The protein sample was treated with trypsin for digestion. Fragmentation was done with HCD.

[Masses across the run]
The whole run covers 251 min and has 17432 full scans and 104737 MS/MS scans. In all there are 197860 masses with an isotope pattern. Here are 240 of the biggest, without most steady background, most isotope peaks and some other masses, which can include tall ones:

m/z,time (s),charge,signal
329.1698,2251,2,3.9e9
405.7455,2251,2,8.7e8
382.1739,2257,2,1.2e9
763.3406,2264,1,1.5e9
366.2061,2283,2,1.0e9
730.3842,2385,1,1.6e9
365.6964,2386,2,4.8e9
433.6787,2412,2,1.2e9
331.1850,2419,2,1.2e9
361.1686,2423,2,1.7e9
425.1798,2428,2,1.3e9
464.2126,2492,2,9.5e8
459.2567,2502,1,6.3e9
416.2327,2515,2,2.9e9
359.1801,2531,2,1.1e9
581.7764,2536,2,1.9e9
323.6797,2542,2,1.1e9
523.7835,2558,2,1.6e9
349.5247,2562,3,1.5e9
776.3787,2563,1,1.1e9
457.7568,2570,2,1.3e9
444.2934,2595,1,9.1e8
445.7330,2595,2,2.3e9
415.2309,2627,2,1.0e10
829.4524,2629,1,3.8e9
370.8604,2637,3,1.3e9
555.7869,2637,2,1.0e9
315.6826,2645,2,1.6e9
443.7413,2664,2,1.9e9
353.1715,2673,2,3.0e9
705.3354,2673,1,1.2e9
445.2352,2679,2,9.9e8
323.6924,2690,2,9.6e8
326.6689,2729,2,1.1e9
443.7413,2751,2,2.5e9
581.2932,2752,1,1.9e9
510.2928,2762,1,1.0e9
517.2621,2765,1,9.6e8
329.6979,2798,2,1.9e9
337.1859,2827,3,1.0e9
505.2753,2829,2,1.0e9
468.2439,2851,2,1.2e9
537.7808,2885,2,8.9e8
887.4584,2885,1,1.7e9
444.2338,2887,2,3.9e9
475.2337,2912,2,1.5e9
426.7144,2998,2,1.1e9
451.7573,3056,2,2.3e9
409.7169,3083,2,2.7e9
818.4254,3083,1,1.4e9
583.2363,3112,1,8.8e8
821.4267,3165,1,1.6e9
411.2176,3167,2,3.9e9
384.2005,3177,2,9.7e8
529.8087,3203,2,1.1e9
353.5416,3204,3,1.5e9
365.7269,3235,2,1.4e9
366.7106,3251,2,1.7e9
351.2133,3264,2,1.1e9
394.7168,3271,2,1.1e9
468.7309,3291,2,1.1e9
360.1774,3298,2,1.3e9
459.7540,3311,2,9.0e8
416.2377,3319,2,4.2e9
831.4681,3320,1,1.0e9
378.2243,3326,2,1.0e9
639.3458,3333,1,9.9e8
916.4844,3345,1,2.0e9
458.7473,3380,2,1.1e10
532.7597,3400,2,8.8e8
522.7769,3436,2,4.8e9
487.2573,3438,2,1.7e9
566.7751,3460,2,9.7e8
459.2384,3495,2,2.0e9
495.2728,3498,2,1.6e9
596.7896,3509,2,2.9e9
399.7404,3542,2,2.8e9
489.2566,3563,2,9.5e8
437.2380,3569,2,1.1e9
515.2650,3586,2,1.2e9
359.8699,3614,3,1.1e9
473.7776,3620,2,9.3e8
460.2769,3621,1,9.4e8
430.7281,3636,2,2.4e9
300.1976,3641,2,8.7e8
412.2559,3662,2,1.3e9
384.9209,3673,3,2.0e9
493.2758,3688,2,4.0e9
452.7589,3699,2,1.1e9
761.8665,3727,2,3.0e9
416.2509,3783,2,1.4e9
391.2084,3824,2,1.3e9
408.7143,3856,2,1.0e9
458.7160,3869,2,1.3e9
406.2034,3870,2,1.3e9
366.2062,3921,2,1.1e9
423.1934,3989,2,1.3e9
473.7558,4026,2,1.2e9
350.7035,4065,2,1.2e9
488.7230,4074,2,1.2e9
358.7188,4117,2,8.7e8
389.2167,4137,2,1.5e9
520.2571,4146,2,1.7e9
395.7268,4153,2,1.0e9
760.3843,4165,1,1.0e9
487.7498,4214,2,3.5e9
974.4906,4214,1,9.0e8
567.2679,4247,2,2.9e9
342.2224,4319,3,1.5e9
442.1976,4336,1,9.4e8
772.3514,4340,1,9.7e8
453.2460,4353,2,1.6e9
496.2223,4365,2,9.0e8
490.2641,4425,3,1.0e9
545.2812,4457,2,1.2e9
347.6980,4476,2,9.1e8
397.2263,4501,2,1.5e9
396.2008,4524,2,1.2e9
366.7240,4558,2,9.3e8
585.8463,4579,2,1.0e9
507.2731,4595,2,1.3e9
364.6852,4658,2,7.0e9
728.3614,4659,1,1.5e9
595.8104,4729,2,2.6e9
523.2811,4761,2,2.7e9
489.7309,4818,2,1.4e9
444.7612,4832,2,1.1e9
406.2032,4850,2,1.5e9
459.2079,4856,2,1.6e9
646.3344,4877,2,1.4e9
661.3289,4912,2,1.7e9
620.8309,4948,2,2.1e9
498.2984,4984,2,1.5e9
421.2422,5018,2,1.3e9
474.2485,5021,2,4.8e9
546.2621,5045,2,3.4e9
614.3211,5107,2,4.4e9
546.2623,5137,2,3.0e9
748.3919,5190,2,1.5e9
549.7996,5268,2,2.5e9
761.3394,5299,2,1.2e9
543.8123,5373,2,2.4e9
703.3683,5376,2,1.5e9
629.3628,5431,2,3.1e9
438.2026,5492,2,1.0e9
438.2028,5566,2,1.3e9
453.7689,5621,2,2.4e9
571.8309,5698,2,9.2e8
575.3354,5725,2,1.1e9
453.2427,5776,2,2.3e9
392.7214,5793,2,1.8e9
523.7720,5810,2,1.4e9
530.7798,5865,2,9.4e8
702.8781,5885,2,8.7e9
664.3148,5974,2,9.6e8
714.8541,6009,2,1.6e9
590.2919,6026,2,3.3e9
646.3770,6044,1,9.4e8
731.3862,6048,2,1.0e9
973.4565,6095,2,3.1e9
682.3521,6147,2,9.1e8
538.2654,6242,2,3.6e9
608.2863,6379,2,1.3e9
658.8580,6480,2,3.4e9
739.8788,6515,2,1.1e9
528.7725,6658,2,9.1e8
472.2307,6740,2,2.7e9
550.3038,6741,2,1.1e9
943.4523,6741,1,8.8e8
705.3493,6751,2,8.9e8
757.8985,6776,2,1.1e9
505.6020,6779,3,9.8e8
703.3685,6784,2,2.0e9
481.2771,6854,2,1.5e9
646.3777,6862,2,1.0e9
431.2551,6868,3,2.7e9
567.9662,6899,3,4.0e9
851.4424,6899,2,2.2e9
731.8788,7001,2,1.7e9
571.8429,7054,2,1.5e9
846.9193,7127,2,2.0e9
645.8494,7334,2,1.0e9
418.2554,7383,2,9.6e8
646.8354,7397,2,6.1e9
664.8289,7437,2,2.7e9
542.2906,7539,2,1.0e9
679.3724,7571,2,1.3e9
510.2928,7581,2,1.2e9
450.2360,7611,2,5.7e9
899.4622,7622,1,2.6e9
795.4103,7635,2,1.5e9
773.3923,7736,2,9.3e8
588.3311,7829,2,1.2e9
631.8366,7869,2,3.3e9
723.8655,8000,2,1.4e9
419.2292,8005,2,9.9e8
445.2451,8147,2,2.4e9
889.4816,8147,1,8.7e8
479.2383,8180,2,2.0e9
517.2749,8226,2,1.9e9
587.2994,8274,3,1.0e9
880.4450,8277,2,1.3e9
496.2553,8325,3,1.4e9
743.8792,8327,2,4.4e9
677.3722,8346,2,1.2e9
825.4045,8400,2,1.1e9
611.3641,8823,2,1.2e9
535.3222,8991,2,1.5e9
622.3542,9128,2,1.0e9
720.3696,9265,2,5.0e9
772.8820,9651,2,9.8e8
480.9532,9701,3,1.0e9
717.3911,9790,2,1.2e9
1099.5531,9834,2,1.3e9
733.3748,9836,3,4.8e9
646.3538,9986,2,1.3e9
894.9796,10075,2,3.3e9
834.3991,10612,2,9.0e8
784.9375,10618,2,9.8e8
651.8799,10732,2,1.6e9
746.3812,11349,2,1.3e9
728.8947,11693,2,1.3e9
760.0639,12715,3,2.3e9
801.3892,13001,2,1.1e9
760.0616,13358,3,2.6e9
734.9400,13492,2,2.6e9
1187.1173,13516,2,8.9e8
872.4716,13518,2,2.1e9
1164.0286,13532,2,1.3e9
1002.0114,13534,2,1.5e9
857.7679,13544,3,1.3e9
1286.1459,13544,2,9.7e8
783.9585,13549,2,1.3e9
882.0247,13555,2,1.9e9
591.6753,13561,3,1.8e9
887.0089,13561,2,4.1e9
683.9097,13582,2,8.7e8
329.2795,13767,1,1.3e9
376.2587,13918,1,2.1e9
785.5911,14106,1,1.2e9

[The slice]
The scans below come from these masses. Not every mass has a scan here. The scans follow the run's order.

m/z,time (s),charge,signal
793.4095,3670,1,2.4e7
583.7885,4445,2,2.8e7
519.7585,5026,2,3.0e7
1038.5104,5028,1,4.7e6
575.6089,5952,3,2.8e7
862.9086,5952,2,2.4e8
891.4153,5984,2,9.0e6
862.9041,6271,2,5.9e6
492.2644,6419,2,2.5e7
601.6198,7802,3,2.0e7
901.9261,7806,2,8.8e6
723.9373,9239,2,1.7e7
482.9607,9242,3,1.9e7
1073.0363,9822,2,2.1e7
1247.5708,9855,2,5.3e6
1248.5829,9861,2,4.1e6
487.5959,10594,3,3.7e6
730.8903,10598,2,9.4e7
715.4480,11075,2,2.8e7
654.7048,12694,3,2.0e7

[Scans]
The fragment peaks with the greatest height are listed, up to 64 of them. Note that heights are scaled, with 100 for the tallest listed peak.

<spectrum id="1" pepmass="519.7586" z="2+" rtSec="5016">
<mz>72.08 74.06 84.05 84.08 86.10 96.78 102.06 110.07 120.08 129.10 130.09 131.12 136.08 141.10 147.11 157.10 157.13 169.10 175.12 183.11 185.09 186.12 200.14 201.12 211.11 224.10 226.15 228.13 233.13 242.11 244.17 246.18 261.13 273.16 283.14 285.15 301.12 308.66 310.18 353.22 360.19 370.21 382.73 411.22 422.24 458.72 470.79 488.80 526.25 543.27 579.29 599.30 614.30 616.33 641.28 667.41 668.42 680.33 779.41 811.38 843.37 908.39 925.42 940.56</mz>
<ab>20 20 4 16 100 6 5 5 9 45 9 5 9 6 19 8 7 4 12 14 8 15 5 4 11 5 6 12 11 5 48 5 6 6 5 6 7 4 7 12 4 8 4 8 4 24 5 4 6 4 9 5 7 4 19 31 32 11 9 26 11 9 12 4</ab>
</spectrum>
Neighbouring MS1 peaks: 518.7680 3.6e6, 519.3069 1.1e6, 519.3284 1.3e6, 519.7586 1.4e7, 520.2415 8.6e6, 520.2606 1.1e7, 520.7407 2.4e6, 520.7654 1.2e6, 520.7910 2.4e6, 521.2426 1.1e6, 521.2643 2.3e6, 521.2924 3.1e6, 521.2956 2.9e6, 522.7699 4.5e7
Assigned peaks: 147.11 y(1) +K | 310.18 y(2) +Y | 411.22 y(3) +T | 526.25 y(4) +D | 641.28 y(5) +D | 811.38 y(7) +GL | 925.42 y(8) +N | 228.13 b(2) +LN | 285.15 b(3) +G | 129.10 y(1)-H2O | 130.09 y(1)-NH3 | 908.39 y(8)-NH3 | 211.11 b(2)-NH3 | 200.14 a(2) | 74.06 T immonium | 84.08 K-NH3 immonium | 86.10 L/I immonium | 136.08 Y immonium
Possible sequences:
1) LNGLDDTYK (confidence 99%)

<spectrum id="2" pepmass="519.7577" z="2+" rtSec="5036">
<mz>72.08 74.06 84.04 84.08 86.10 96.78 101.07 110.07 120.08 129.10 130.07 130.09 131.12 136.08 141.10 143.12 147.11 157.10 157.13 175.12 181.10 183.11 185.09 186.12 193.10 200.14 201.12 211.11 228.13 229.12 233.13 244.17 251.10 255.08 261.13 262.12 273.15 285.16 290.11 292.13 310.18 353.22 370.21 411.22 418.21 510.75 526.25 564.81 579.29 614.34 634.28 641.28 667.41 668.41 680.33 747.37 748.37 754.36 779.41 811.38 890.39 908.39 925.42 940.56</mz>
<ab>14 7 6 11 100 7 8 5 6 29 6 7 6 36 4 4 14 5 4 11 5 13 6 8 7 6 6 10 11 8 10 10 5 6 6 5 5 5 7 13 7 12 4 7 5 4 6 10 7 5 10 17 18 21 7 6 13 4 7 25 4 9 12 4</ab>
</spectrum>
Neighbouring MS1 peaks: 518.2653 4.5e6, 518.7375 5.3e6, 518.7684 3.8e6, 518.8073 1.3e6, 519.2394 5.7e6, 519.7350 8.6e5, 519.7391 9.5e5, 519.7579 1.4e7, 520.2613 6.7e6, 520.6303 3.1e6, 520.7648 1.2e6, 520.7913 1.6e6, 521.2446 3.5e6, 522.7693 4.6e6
The same precursor as scan 1 and at about the same time. Recurring here: that scan's b(3), y(1), y(2), y(3), y(4), y(5), y(7) and y(8).
Assigned peaks: 147.11 y(1) +K | 310.18 y(2) +Y | 411.22 y(3) +T | 526.25 y(4) +D | 641.28 y(5) +D | 754.36 y(6) +L | 811.38 y(7) +G | 925.42 y(8) +N | 228.13 b(2) +LN | 285.16 b(3) +G | 129.10 y(1)-H2O | 130.09 y(1)-NH3 | 908.39 y(8)-NH3 | 211.11 b(2)-NH3 | 200.14 a(2) | 510.75 precursor-H2O^2 | 201.12 internal-LD-CO | 229.12 internal-LD | 74.06 T immonium | 84.08 K-NH3 immonium | 86.10 L/I immonium | 136.08 Y immonium
Possible sequences:
1) LNGLDDTYK (confidence 99%)

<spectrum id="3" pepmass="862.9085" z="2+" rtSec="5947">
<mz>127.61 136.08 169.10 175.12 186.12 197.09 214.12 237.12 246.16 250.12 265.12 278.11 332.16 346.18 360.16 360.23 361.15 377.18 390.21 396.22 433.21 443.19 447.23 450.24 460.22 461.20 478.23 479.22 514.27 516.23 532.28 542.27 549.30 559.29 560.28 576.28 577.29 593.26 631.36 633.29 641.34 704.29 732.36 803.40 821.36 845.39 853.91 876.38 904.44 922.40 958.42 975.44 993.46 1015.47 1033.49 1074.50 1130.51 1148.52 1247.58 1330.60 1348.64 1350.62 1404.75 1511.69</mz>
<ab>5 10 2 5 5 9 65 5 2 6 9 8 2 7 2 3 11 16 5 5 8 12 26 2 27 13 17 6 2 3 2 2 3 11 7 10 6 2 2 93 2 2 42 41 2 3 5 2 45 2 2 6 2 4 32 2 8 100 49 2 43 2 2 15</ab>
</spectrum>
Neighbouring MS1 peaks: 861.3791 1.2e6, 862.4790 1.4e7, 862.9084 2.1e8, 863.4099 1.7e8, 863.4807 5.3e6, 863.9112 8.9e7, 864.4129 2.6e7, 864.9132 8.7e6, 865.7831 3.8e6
Assigned peaks: 175.12 y(1) +R | 246.16 y(2) +A | 390.21 y(4) +GS | 447.23 y(5) +G | 576.28 y(6) +E | 633.29 y(7) +G | 732.36 y(8) +V | 803.40 y(9) +A | 904.44 y(10) +T | 1033.49 y(11) +E | 1148.52 y(12) +D | 1247.58 y(13) +V | 1348.64 y(14) +T | 1511.69 y(15) +Y | 214.12 b(2) +VN | 377.18 b(3) +Y | 478.23 b(4) +T | 577.29 b(5) +V | 821.36 b(7) +DE | 993.46 b(9) +TA | 1130.51 y(12)-H2O | 197.09 b(2)-NH3 | 360.16 b(3)-NH3 | 460.22 b(4)-H2O | 461.20 b(4)-NH3 | 559.29 b(5)-H2O | 975.44 b(9)-H2O | 1074.50 b(10)-H2O | 186.12 a(2) | 450.24 a(4) | 549.30 a(5) | 853.91 precursor-H2O^2 | 237.12 internal-YT-CO | 250.12 internal-NY-CO | 265.12 internal-YT | 278.11 internal-NY | 479.22 internal-YTVD | 136.08 Y immonium | 560.28 b(5)-H2O iso1
Possible sequences:
1) VNYTVDETAVGEGGSAR (confidence 99%)

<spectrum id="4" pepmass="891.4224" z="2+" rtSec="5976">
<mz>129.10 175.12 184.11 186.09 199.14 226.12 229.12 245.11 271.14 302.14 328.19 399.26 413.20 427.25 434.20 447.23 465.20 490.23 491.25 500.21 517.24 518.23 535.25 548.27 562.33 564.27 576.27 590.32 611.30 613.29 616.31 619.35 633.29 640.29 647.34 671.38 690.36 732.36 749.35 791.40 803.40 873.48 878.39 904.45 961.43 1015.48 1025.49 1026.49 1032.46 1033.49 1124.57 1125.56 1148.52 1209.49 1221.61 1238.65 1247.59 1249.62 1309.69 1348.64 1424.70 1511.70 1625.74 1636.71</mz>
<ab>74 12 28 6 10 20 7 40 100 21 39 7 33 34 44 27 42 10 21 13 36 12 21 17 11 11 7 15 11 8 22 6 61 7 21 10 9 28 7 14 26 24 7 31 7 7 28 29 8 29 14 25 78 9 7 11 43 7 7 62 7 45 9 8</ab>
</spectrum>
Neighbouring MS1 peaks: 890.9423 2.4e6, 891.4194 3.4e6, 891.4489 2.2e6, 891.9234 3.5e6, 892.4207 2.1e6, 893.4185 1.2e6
Compared with scan 3, this peptide measures about 57.03 Da heavier. Recurring here: that scan's y(8), y(9), y(10), y(11), y(12), y(13), y(14) and y(15). Moved by the same mass: that scan's b(2) to 271.14, b(3) to 434.20, b(4) to 535.25, b(7) to 878.39.
Assigned peaks: 175.12 y(1) +R | 447.23 y(5) | 576.27 y(6) +E | 633.29 y(7) +G | 732.36 y(8) +V | 803.40 y(9) +A | 904.45 y(10) +T | 1033.49 y(11) +E | 1148.52 y(12) +D | 1247.59 y(13) +V | 1348.64 y(14) +T | 1511.70 y(15) +Y | 1625.74 y(16) +N | 271.14 b(2) +(+57.02)-VN | 434.20 b(3) +Y | 535.25 b(4) +T | 749.35 b(6) +VD | 878.39 b(7) +E | 1015.48 y(11)-H2O | 518.23 b(4)-NH3 | 616.31 b(5)-H2O | 961.43 b(8)-H2O | 1032.46 b(9)-H2O | 129.10 a(1) | 302.14 internal-ETA
Possible sequences:
1) (+57.02)-VNYTVDETAVGEGGSAR (confidence 85%)

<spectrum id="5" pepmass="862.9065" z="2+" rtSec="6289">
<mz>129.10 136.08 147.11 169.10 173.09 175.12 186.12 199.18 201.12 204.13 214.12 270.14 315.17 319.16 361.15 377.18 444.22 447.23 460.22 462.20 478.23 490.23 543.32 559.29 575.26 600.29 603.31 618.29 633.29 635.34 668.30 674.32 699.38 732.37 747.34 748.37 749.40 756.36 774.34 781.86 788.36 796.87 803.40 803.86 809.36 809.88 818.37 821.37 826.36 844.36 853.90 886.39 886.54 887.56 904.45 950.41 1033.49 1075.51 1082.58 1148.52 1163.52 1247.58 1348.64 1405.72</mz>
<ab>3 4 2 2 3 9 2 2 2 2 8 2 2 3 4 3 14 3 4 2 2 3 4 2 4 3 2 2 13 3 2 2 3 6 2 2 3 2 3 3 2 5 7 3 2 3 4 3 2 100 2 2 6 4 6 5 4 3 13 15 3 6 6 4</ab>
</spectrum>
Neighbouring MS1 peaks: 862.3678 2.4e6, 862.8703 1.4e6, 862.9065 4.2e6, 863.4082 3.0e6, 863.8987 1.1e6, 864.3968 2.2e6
The same precursor as scan 3, but 6 min later. Shared peaks include scan 3's y(7), y(8), y(9), y(10), y(11), y(12), y(13) and y(14).
Assigned peaks: 175.12 y(1) +R | 447.23 y(5) | 633.29 y(7) +GE | 732.37 y(8) +V | 803.40 y(9) +A | 904.45 y(10) +T | 1033.49 y(11) +E | 1148.52 y(12) +D | 1247.58 y(13) +V | 1348.64 y(14) +T | 756.36 y(15)^2 +Y | 214.12 b(2) +VN | 377.18 b(3) +Y | 478.23 b(4) +T | 821.37 b(7) +VDE | 315.17 y(3)-H2O | 444.22 y(10)-NH3^2 | 747.34 y(15)-H2O^2 | 460.22 b(4)-H2O | 559.29 b(5)-H2O | 674.32 b(6)-H2O | 186.12 a(2) | 853.90 precursor-H2O^2 | 136.08 Y immonium
Possible sequences:
1) VNYTVDETAVGEGGSAR (confidence 99%)

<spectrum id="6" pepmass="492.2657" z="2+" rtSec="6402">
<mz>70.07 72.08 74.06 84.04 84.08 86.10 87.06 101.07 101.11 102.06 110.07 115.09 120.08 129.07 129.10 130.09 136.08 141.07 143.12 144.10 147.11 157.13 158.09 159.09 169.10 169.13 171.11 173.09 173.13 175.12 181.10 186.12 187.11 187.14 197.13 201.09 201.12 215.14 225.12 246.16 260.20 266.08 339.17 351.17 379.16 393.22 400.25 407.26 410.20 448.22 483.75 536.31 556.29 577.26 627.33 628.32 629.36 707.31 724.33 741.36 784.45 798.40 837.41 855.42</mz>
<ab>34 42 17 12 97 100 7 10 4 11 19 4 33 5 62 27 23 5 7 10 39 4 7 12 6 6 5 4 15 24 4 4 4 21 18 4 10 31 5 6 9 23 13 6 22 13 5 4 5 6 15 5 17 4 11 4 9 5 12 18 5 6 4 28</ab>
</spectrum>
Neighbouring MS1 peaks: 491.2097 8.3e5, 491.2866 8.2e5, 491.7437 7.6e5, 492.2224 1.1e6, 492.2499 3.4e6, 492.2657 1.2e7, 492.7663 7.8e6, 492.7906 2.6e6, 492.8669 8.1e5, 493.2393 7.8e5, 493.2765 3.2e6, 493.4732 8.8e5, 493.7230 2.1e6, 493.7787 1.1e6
Assigned peaks: 147.11 y(1) +K | 260.20 y(2) +I | 407.26 y(3) +F | 536.31 y(4) +E | 798.40 y(6) +FD | 855.42 y(7) +G | 186.12 b(2) +KG | 448.22 b(4) +FD | 577.26 b(5) +E | 724.33 b(6) +F | 837.41 b(7) +I | 129.10 y(1)-H2O | 130.09 y(1)-NH3 | 169.10 b(2)-NH3 | 707.31 b(6)-NH3 | 410.20 b(7)-H2O^2 | 101.11 a(1) | 483.75 precursor-NH3^2 | 84.04 E-H2O immonium | 84.08 K-NH3 immonium | 86.10 L/I immonium | 102.06 E immonium | 120.08 F immonium
Possible sequences:
1) KGFDEFIK (confidence 99%)

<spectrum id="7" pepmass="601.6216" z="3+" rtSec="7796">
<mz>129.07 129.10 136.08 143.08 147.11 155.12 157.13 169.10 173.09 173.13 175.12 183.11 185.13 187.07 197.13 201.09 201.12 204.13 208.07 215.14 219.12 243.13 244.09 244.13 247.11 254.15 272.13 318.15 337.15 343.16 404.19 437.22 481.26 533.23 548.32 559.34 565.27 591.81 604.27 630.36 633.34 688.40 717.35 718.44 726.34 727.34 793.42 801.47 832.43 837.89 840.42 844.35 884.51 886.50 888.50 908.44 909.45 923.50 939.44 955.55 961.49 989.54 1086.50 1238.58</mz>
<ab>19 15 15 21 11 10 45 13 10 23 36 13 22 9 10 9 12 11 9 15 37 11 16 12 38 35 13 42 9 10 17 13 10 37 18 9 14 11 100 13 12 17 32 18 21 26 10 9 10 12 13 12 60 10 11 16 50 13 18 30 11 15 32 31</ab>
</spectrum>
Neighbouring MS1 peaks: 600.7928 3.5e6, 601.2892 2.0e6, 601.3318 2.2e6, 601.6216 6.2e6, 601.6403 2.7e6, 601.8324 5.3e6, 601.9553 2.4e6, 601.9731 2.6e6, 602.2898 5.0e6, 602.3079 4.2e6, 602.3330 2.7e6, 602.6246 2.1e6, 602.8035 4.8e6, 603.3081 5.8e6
Assigned peaks: 175.12 y(1) +R | 404.19 y(3) +ND | 533.23 y(4) +E | 604.27 y(5) +A | 717.35 y(6) +L | 1238.58 y(11) | 837.89 y(15)^2 | 129.07 b(2) +GA | 244.09 b(3) +D | 565.27 b(6) +AIH | 939.44 b(10) | 1086.50 b(11) +F | 318.15 internal-PGY | 437.22 internal-DAIH | 136.08 Y immonium
Possible sequences:
1) GADAIHPGYGFLAENDR (confidence 99%)

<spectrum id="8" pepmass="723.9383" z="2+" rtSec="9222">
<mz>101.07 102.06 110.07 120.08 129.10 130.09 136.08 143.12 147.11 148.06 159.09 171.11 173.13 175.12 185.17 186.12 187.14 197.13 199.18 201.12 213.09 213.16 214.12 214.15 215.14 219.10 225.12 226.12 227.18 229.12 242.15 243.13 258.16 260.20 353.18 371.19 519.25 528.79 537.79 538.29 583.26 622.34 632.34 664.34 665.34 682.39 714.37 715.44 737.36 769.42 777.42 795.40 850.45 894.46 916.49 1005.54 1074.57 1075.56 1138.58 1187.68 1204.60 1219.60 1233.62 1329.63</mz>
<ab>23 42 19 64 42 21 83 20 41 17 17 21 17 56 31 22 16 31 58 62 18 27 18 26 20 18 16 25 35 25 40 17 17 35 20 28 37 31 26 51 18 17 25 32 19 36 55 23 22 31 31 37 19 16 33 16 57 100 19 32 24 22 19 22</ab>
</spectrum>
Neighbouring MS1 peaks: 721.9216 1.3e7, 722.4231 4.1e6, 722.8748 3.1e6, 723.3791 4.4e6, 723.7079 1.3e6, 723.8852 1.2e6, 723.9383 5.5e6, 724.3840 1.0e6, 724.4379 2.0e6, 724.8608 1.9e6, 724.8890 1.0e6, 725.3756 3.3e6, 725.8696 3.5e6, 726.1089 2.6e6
Assigned peaks: 147.11 y(1) +K | 260.20 y(2) +L | 258.16 b(2) +RT | 664.34 b(6) | 777.42 b(7) +L | 1187.68 b(11) | 129.10 y(1)-H2O | 130.09 y(1)-NH3 | 528.79 b(10)-H2O^2 | 665.34 b(6) iso1
Possible sequences:
1) RTPPPDLPSLLLK (confidence 99%)

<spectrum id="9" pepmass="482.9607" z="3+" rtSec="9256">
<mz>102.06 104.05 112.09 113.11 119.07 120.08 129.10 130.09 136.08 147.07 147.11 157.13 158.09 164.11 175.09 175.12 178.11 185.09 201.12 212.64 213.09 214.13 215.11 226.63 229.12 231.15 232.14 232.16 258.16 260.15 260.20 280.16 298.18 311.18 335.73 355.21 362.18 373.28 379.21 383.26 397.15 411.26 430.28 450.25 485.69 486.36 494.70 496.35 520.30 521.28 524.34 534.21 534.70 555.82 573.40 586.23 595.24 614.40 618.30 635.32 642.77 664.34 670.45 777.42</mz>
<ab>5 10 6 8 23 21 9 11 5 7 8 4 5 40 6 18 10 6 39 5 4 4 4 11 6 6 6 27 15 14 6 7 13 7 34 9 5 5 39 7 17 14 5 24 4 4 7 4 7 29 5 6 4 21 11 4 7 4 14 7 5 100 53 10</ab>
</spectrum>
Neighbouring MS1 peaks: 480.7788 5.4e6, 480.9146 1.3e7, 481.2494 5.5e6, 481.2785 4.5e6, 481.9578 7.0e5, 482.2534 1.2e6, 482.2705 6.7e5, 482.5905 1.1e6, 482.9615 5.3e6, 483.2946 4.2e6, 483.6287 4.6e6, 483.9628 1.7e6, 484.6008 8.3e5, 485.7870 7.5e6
Same neutral mass as scan 8, at another charge. Recurring here: that scan's b(2), b(6), b(7), y(1) and y(2).
Assigned peaks: 147.11 y(1) +K | 260.20 y(2) +L | 373.28 y(3) +L | 486.36 y(4) +L | 573.40 y(5) +S | 670.45 y(6) +P | 335.73 y(6)^2 | 258.16 b(2) +RT | 355.21 b(3) +P | 178.11 b(3)^2 | 226.63 b(4)^2 +P | 664.34 b(6) +PD | 777.42 b(7) +L | 129.10 y(1)-H2O | 130.09 y(1)-NH3 | 383.26 y(7)-H2O^2 | 280.16 internal-LPS-H2O | 298.18 internal-LPS | 411.26 internal-LPSL | 524.34 internal-PSLLL | 112.09 R-NH3 immonium
Possible sequences:
1) RTPPPDLPSLLLK (confidence 99%)

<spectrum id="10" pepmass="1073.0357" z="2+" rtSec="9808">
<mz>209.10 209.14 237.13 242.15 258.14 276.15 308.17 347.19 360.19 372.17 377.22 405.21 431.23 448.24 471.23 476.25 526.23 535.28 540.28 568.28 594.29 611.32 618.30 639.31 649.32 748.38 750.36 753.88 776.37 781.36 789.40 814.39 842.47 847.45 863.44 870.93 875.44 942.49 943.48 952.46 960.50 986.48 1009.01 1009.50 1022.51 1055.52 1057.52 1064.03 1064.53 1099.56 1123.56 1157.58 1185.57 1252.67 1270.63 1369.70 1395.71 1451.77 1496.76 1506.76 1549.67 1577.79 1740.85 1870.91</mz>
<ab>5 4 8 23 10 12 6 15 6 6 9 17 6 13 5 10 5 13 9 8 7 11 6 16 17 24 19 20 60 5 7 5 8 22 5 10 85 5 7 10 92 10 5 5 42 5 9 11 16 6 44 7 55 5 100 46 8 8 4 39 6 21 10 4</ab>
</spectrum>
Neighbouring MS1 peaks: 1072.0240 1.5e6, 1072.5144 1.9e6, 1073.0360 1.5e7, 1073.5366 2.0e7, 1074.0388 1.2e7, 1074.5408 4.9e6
Assigned peaks: 276.15 y(2) +EK | 347.19 y(3) +A | 448.24 y(4) +T | 535.28 y(5) +S | 649.32 y(6) +N | 750.36 y(7) +T | 863.44 y(8) +L | 960.50 y(9) +P | 1123.56 y(10) +Y | 1270.63 y(11) +F | 1369.70 y(12) +V | 1506.76 y(13) +H | 753.88 y(13)^2 | 1577.79 y(14) +A | 789.40 y(14)^2 | 1740.85 y(15) +Y | 870.93 y(15)^2 | 952.46 y(16)^2 +Y | 1009.01 y(17)^2 +L | 242.15 b(3) +GAL | 405.21 b(4) +Y | 568.28 b(5) +Y | 639.31 b(6) +A | 776.37 b(7) +H | 875.44 b(8) +V | 1022.51 b(9) +F | 1185.57 b(10) +Y | 1395.71 b(12) +PL | 1496.76 b(13) +T | 258.14 y(2)-H2O | 942.49 y(9)-H2O | 943.48 y(9)-NH3 | 377.22 a(4) | 540.28 a(5) | 611.32 a(6) | 748.38 a(7) | 847.45 a(8) | 1157.58 a(10) | 1064.03 precursor-H2O^2 | 1064.53 precursor-NH3^2 | 209.10 internal-AH | 209.14 internal-HV-CO | 237.13 internal-HV | 308.17 internal-AHV | 372.17 internal-YAH | 471.23 internal-YAHV | 1009.50 y(17)^2 iso1
Possible sequences:
1) GALYYAHVFYPLTNSTAEK (confidence 99%)

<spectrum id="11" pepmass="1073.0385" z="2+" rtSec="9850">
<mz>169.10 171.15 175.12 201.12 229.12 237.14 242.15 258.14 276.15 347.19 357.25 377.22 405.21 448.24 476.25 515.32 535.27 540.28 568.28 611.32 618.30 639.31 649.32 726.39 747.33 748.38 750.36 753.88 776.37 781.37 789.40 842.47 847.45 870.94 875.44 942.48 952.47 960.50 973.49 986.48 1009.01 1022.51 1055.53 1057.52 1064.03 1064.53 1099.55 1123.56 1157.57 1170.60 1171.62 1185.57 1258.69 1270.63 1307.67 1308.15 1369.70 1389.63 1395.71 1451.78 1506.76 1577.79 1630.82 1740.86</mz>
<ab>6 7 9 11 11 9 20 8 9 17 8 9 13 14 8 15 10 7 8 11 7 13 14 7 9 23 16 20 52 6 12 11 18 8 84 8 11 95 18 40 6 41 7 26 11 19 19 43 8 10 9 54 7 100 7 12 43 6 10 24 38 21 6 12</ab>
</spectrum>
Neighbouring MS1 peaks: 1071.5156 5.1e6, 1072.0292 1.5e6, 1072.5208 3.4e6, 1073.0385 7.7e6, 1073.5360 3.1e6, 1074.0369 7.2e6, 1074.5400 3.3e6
The same precursor as scan 10. The peaks in common include scan 10's y(13), y(13)^2, y(14), y(14)^2, y(15), y(15)^2, y(16)^2 and y(17)^2.
Assigned peaks: 276.15 y(2) +EK | 347.19 y(3) +A | 448.24 y(4) +T | 535.27 y(5) +S | 649.32 y(6) +N | 750.36 y(7) +T | 960.50 y(9) +PL | 1123.56 y(10) +Y | 1270.63 y(11) +F | 1369.70 y(12) +V | 1506.76 y(13) +H | 753.88 y(13)^2 | 1577.79 y(14) +A | 789.40 y(14)^2 | 1740.86 y(15) +Y | 870.94 y(15)^2 | 952.47 y(16)^2 +Y | 1009.01 y(17)^2 +L | 242.15 b(3) +GAL | 405.21 b(4) +Y | 568.28 b(5) +Y | 639.31 b(6) +A | 776.37 b(7) +H | 875.44 b(8) +V | 1022.51 b(9) +F | 1185.57 b(10) +Y | 1395.71 b(12) +PL | 258.14 y(2)-H2O | 942.48 y(9)-H2O | 377.22 a(4) | 540.28 a(5) | 611.32 a(6) | 748.38 a(7) | 847.45 a(8) | 1157.57 a(10) | 1064.03 precursor-H2O^2 | 1064.53 precursor-NH3^2 | 237.14 internal-HV
Possible sequences:
1) GALYYAHVFYPLTNSTAEK (confidence 99%)

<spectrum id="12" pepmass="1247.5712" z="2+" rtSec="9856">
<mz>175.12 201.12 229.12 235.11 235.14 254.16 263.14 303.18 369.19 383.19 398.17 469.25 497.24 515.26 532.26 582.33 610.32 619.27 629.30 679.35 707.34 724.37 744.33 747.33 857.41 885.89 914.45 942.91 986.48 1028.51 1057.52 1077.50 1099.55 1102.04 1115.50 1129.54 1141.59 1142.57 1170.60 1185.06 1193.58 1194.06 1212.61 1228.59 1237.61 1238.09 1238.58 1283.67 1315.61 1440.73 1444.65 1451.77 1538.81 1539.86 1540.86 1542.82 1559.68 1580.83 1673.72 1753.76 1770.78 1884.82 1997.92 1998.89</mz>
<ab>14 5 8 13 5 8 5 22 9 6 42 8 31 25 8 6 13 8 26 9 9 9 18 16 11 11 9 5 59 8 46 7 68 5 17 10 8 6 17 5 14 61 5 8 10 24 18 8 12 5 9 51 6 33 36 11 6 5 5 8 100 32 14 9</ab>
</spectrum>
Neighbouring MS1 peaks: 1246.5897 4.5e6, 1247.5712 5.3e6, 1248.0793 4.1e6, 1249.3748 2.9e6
Assigned peaks: 175.12 y(1) +R | 303.18 y(2) +Q | 515.26 y(4) +PD | 629.30 y(5) +N | 744.33 y(6) +D | 857.41 y(7) +I | 1115.50 y(9) +EE | 1228.59 y(10) +I | 1315.61 y(11) +S | 1444.65 y(12) +E | 1559.68 y(13) +D | 1673.72 y(14) +N | 1770.78 y(15) +P | 885.89 y(15)^2 | 1884.82 y(16) +N | 942.91 y(16)^2 | 1997.92 y(17) +L | 235.11 b(2) +AY | 398.17 b(3) +Y | 497.24 b(4) +V | 610.32 b(5) +L | 724.37 b(6) +N | 1753.76 y(15)-NH3 | 707.34 b(6)-NH3 | 469.25 a(4) | 582.33 a(5) | 201.12 internal-SI | 229.12 internal-ID | 235.14 internal-YV-CO | 263.14 internal-YV | 1998.89 y(17) iso1
Possible sequences:
1) AYYVLNPNDESIEEIDNPDQR (confidence 99%)

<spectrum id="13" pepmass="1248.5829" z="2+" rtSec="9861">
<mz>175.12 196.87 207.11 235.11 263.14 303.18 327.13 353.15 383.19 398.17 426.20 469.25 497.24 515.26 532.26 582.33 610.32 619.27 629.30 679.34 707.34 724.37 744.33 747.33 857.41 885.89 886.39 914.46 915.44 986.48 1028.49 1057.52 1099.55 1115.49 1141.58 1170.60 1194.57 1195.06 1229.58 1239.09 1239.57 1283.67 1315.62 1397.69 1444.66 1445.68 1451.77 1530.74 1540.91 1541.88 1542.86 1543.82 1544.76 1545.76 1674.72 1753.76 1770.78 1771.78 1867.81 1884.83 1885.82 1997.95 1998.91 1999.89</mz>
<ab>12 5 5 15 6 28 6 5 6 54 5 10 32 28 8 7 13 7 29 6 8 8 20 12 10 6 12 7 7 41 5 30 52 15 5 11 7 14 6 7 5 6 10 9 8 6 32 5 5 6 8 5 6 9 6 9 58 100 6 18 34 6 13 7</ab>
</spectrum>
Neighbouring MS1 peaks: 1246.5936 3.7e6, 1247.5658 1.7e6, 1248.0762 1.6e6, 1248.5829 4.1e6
Assigned peaks: 175.12 y(1) +R | 303.18 y(2) +Q | 515.26 y(4) +PD | 629.30 y(5) +N | 744.33 y(6) +D | 857.41 y(7) +I | 1115.49 y(9) +EE | 1315.62 y(11) +SI | 1444.66 y(12) +E | 1770.78 y(15) +PND | 885.89 y(15)^2 | 1884.83 y(16) +N | 235.11 b(2) +AY | 398.17 b(3) +Y | 497.24 b(4) +V | 610.32 b(5) +L | 724.37 b(6) +N | 1753.76 y(15)-NH3 | 1867.81 y(16)-NH3 | 707.34 b(6)-NH3 | 207.11 a(2) | 469.25 a(4) | 582.33 a(5) | 263.14 internal-YV | 327.13 internal-YY | 426.20 internal-YYV | 886.39 y(15)^2 iso1 | 1445.68 y(12) iso1 | 1771.78 y(15) iso1 | 1885.82 y(16) iso1
Possible sequences:
1) AYYVLNPNDESIEEIDNPDQR selected as M+2 (confidence 85%)

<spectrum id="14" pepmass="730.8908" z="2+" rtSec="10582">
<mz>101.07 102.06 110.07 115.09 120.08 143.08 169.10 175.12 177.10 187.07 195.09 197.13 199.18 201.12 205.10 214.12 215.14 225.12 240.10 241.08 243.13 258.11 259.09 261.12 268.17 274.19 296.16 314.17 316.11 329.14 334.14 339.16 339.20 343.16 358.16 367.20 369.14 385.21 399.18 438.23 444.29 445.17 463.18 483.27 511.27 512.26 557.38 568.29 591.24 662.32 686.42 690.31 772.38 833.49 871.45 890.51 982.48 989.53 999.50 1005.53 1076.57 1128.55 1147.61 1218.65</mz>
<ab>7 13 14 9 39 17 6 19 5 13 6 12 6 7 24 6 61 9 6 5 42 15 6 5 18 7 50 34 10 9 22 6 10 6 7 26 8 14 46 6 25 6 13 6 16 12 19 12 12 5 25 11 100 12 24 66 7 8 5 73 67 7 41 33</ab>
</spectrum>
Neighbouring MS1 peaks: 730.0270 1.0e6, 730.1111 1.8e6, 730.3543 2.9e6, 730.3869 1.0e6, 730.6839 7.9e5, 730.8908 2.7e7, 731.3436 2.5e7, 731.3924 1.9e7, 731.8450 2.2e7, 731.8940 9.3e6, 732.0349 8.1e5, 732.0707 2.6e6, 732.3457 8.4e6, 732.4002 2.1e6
Assigned peaks: 175.12 y(1) +R | 274.19 y(2) +V | 444.29 y(4) +GL | 557.38 y(5) +L | 686.42 y(6) +E | 833.49 y(7) +F | 890.51 y(8) +G | 1147.61 y(10) +QE | 314.17 b(3) +LAE | 296.16 b(3)-H2O | 329.14 internal-AEQ | 334.14 internal-EGF | 463.18 internal-EGFE | 101.07 Q immonium | 102.06 E immonium | 120.08 F immonium
Possible sequences:
1) LAEQEGFELGLVR (confidence 75%)
2) LEAQEGFELGLVR (confidence 25%)
Two adjacent residues could be the other way round.

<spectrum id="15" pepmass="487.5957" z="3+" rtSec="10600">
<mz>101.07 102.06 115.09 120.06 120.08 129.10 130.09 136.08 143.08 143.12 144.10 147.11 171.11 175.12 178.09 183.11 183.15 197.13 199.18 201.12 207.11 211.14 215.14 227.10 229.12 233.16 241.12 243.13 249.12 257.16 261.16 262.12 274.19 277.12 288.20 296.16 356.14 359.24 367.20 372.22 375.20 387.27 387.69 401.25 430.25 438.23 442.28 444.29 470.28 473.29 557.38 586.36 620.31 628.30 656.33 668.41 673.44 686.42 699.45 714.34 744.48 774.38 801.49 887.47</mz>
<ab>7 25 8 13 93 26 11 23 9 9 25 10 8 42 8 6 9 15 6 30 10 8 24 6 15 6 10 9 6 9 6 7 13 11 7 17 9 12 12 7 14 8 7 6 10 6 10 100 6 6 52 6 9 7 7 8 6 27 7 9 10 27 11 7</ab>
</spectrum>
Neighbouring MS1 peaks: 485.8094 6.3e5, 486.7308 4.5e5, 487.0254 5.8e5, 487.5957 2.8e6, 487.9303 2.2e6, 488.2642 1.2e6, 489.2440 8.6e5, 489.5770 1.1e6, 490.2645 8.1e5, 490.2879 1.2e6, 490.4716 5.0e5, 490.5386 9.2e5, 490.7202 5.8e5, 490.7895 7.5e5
Assigned peaks: 175.12 y(1) +R | 274.19 y(2) +V | 387.27 y(3) +L | 444.29 y(4) +G | 557.38 y(5) +L | 686.42 y(6) +E | 628.30 b(6) | 257.16 y(2)-NH3 | 668.41 y(6)-H2O | 296.16 b(3)-H2O | 101.07 Q immonium | 102.06 E immonium | 120.08 F immonium
Possible sequences:
1) LAEQEGFELGLVR (confidence 99%)

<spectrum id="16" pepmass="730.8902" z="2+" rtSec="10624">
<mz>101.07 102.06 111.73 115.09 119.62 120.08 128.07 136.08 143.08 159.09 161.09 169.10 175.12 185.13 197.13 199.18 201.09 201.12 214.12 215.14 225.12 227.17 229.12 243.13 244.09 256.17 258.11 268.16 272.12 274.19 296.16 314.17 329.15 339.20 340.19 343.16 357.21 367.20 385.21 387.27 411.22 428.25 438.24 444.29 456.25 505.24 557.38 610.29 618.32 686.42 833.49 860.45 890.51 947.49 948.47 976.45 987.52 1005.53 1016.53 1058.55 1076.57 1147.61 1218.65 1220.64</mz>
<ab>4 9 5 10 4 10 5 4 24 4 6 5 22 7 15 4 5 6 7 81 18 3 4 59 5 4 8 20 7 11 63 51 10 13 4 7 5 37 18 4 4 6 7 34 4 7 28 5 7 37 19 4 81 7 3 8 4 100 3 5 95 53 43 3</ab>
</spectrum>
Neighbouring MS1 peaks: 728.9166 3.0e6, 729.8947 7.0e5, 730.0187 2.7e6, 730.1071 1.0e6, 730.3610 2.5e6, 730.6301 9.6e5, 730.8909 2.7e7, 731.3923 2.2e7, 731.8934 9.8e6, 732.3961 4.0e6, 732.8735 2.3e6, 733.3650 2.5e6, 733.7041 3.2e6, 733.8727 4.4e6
The same neutral mass as scan 15, in a different charge state and at about the same time. Shared peaks include that scan's y(1), y(2), y(3), y(4), y(5) and y(6).
Assigned peaks: 175.12 y(1) +R | 274.19 y(2) +V | 387.27 y(3) +L | 444.29 y(4) +G | 557.38 y(5) +L | 686.42 y(6) +E | 833.49 y(7) +F | 890.51 y(8) +G | 1147.61 y(10) +QE | 185.13 b(2) +LA | 314.17 b(3) +E | 296.16 b(3)-H2O | 610.29 b(6)-H2O | 329.15 internal-AEQ | 101.07 Q immonium | 102.06 E immonium | 120.08 F immonium
Possible sequences:
1) LAEQEGFELGLVR (confidence 99%)

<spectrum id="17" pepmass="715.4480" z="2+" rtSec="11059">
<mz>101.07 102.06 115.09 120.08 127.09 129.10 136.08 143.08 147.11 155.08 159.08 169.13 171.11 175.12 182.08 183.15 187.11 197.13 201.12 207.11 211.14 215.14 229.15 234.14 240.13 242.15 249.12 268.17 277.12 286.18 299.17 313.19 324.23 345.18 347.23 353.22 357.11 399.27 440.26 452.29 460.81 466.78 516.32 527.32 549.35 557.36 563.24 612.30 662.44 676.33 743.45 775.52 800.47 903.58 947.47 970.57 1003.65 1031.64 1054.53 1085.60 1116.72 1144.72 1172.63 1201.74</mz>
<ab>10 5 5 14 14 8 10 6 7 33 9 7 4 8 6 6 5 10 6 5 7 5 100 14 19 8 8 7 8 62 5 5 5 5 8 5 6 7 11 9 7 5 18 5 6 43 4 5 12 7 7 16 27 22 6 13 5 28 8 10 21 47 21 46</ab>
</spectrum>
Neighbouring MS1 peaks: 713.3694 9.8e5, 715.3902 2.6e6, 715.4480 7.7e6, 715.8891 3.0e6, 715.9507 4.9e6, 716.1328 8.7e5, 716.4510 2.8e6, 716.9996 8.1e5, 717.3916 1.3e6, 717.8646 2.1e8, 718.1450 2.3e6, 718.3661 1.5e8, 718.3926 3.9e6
Assigned peaks: 229.15 y(2) +PL | 286.18 y(3) +G | 527.32 y(5) +QI | 197.13 b(2) +VP | 549.35 b(5) +RPV | 662.44 b(6) +L | 775.52 b(7) +L | 903.58 b(8) +Q | 452.29 b(8)^2 | 1031.64 b(9) +Q | 516.32 b(9)^2 | 1144.72 b(10) +I | 1201.74 b(11) +G | 211.14 y(2)-H2O | 268.17 y(3)-H2O | 169.13 a(2) | 1003.65 a(9) | 1116.72 a(10) | 127.09 internal-GP-CO | 155.08 internal-GP | 171.11 internal-IG | 242.15 internal-LQ | 299.17 internal-QIG | 353.22 internal-RPV | 101.07 Q immonium
Possible sequences:
1) VPRPVLLQQIGPL (confidence 99%)

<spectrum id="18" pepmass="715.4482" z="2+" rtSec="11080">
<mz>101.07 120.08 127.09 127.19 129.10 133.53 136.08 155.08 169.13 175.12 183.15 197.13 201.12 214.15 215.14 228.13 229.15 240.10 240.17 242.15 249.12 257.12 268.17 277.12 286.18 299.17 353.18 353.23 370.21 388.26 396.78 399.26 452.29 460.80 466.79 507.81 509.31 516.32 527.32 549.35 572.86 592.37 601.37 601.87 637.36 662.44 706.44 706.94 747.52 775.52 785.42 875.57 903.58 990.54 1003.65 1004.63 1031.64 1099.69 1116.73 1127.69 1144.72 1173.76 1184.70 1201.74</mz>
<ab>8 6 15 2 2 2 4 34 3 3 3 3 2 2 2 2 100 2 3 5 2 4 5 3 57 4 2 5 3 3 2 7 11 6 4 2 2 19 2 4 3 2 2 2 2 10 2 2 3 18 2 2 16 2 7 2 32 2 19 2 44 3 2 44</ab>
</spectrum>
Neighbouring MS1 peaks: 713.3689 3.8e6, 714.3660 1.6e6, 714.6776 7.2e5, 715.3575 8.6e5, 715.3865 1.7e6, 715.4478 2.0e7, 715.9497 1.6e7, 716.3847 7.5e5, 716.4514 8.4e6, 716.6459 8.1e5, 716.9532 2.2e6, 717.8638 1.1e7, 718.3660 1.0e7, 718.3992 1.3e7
The same precursor as scan 17 and at about the same time. Recurring here: that scan's b(8)^2, b(9), b(9)^2, b(10), b(11), y(2), y(3) and y(5).
Assigned peaks: 229.15 y(2) +PL | 286.18 y(3) +G | 399.26 y(4) +I | 527.32 y(5) +Q | 197.13 b(2) +VP | 353.23 b(3) +R | 549.35 b(5) +PV | 662.44 b(6) +L | 775.52 b(7) +L | 388.26 b(7)^2 | 903.58 b(8) +Q | 452.29 b(8)^2 | 1031.64 b(9) +Q | 516.32 b(9)^2 | 1144.72 b(10) +I | 572.86 b(10)^2 | 1201.74 b(11) +G | 601.37 b(11)^2 | 268.17 y(3)-H2O | 507.81 b(9)-NH3^2 | 1127.69 b(10)-NH3 | 592.37 b(11)-H2O^2 | 169.13 a(2) | 747.52 a(7) | 875.57 a(8) | 1003.65 a(9) | 1116.73 a(10) | 706.44 precursor-H2O^2 | 706.94 precursor-NH3^2 | 127.09 internal-GP-CO | 155.08 internal-GP | 214.15 internal-LQ-CO | 242.15 internal-LQ | 257.12 internal-QQ | 299.17 internal-QIG | 370.21 internal-LQQ | 101.07 Q immonium | 601.87 b(11)^2 iso1
Possible sequences:
1) VPRPVLLQQIGPL (confidence 99%)

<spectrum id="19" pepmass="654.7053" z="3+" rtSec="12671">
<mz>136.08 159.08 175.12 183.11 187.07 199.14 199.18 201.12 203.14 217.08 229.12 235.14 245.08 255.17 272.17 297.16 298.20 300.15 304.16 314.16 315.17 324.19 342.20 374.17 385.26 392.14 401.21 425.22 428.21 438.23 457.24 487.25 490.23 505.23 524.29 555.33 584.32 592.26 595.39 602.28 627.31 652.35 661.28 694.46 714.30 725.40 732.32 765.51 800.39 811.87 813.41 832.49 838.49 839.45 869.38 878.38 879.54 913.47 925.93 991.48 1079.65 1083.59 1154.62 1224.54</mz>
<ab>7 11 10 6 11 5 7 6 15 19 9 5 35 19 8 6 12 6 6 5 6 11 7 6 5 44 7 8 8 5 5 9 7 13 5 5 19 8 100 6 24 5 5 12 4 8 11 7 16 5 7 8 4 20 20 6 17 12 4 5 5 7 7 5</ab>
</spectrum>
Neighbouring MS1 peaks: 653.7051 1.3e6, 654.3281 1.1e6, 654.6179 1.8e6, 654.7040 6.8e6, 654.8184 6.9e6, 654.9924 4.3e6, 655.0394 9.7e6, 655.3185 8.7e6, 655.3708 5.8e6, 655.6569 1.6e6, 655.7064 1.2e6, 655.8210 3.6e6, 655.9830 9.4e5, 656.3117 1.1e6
Assigned peaks: 175.12 y(1) +R | 272.17 y(2) +P | 385.26 y(3) +I | 297.16 b(3) +QAP | 879.54 b(8) | 652.35 b(12)-NH3^2
Possible sequences:
1) QAPRTLVITAPD(+57.02)WAIPR (confidence 25%)
2) (+57.02)-QAPRTLVITAPDWAIPR (confidence 10%)
Positional isomers that this scan does not fully resolve.

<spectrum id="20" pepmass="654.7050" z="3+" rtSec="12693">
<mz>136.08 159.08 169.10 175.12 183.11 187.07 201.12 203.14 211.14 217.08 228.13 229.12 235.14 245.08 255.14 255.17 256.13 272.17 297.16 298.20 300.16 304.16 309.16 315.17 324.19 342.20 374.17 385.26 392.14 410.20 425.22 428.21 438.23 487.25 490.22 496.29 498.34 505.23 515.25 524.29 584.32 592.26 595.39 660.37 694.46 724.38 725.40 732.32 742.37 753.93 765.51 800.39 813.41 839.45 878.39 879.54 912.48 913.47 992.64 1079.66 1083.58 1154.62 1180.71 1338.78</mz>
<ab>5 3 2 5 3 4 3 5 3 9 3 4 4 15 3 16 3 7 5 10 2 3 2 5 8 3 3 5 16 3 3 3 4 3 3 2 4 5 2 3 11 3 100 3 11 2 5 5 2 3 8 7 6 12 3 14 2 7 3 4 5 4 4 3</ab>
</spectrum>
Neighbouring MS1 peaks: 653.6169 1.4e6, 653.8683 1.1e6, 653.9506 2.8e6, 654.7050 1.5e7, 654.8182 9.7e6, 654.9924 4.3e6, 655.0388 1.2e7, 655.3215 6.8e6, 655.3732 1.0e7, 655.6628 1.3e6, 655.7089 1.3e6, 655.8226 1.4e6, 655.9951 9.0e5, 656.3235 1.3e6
Assigned peaks: 175.12 y(1) +R | 272.17 y(2) +P | 385.26 y(3) +I | 297.16 b(3) +QAP | 879.54 b(8) | 255.14 y(2)-NH3
Possible sequences:
1) QAPRTLVITAPD(+57.02)WAIPR (confidence 30%)
2) (+57.02)-QAPRTLVITAPDWAIPR (confidence 5%)
Positional isomers that this scan does not fully resolve.

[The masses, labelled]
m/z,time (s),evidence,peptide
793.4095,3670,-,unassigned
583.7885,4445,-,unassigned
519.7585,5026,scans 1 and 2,LNGLDDTYK
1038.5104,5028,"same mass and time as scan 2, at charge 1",LNGLDDTYK
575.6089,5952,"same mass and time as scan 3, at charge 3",VNYTVDETAVGEGGSAR
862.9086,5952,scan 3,VNYTVDETAVGEGGSAR
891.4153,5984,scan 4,(+57.02)-VNYTVDETAVGEGGSAR
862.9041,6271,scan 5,VNYTVDETAVGEGGSAR
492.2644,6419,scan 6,KGFDEFIK
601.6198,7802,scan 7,GADAIHPGYGFLAENDR
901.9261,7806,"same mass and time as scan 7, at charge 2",GADAIHPGYGFLAENDR
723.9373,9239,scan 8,RTPPPDLPSLLLK
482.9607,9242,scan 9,RTPPPDLPSLLLK
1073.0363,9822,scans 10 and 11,GALYYAHVFYPLTNSTAEK
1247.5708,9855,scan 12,AYYVLNPNDESIEEIDNPDQR
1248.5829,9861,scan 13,AYYVLNPNDESIEEIDNPDQR selected as M+2
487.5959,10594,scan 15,LAEQEGFELGLVR
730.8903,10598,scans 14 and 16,LAEQEGFELGLVR
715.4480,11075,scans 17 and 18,VPRPVLLQQIGPL
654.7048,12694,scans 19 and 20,QAPRTLVITAPD(+57.02)WAIPR (only a guess)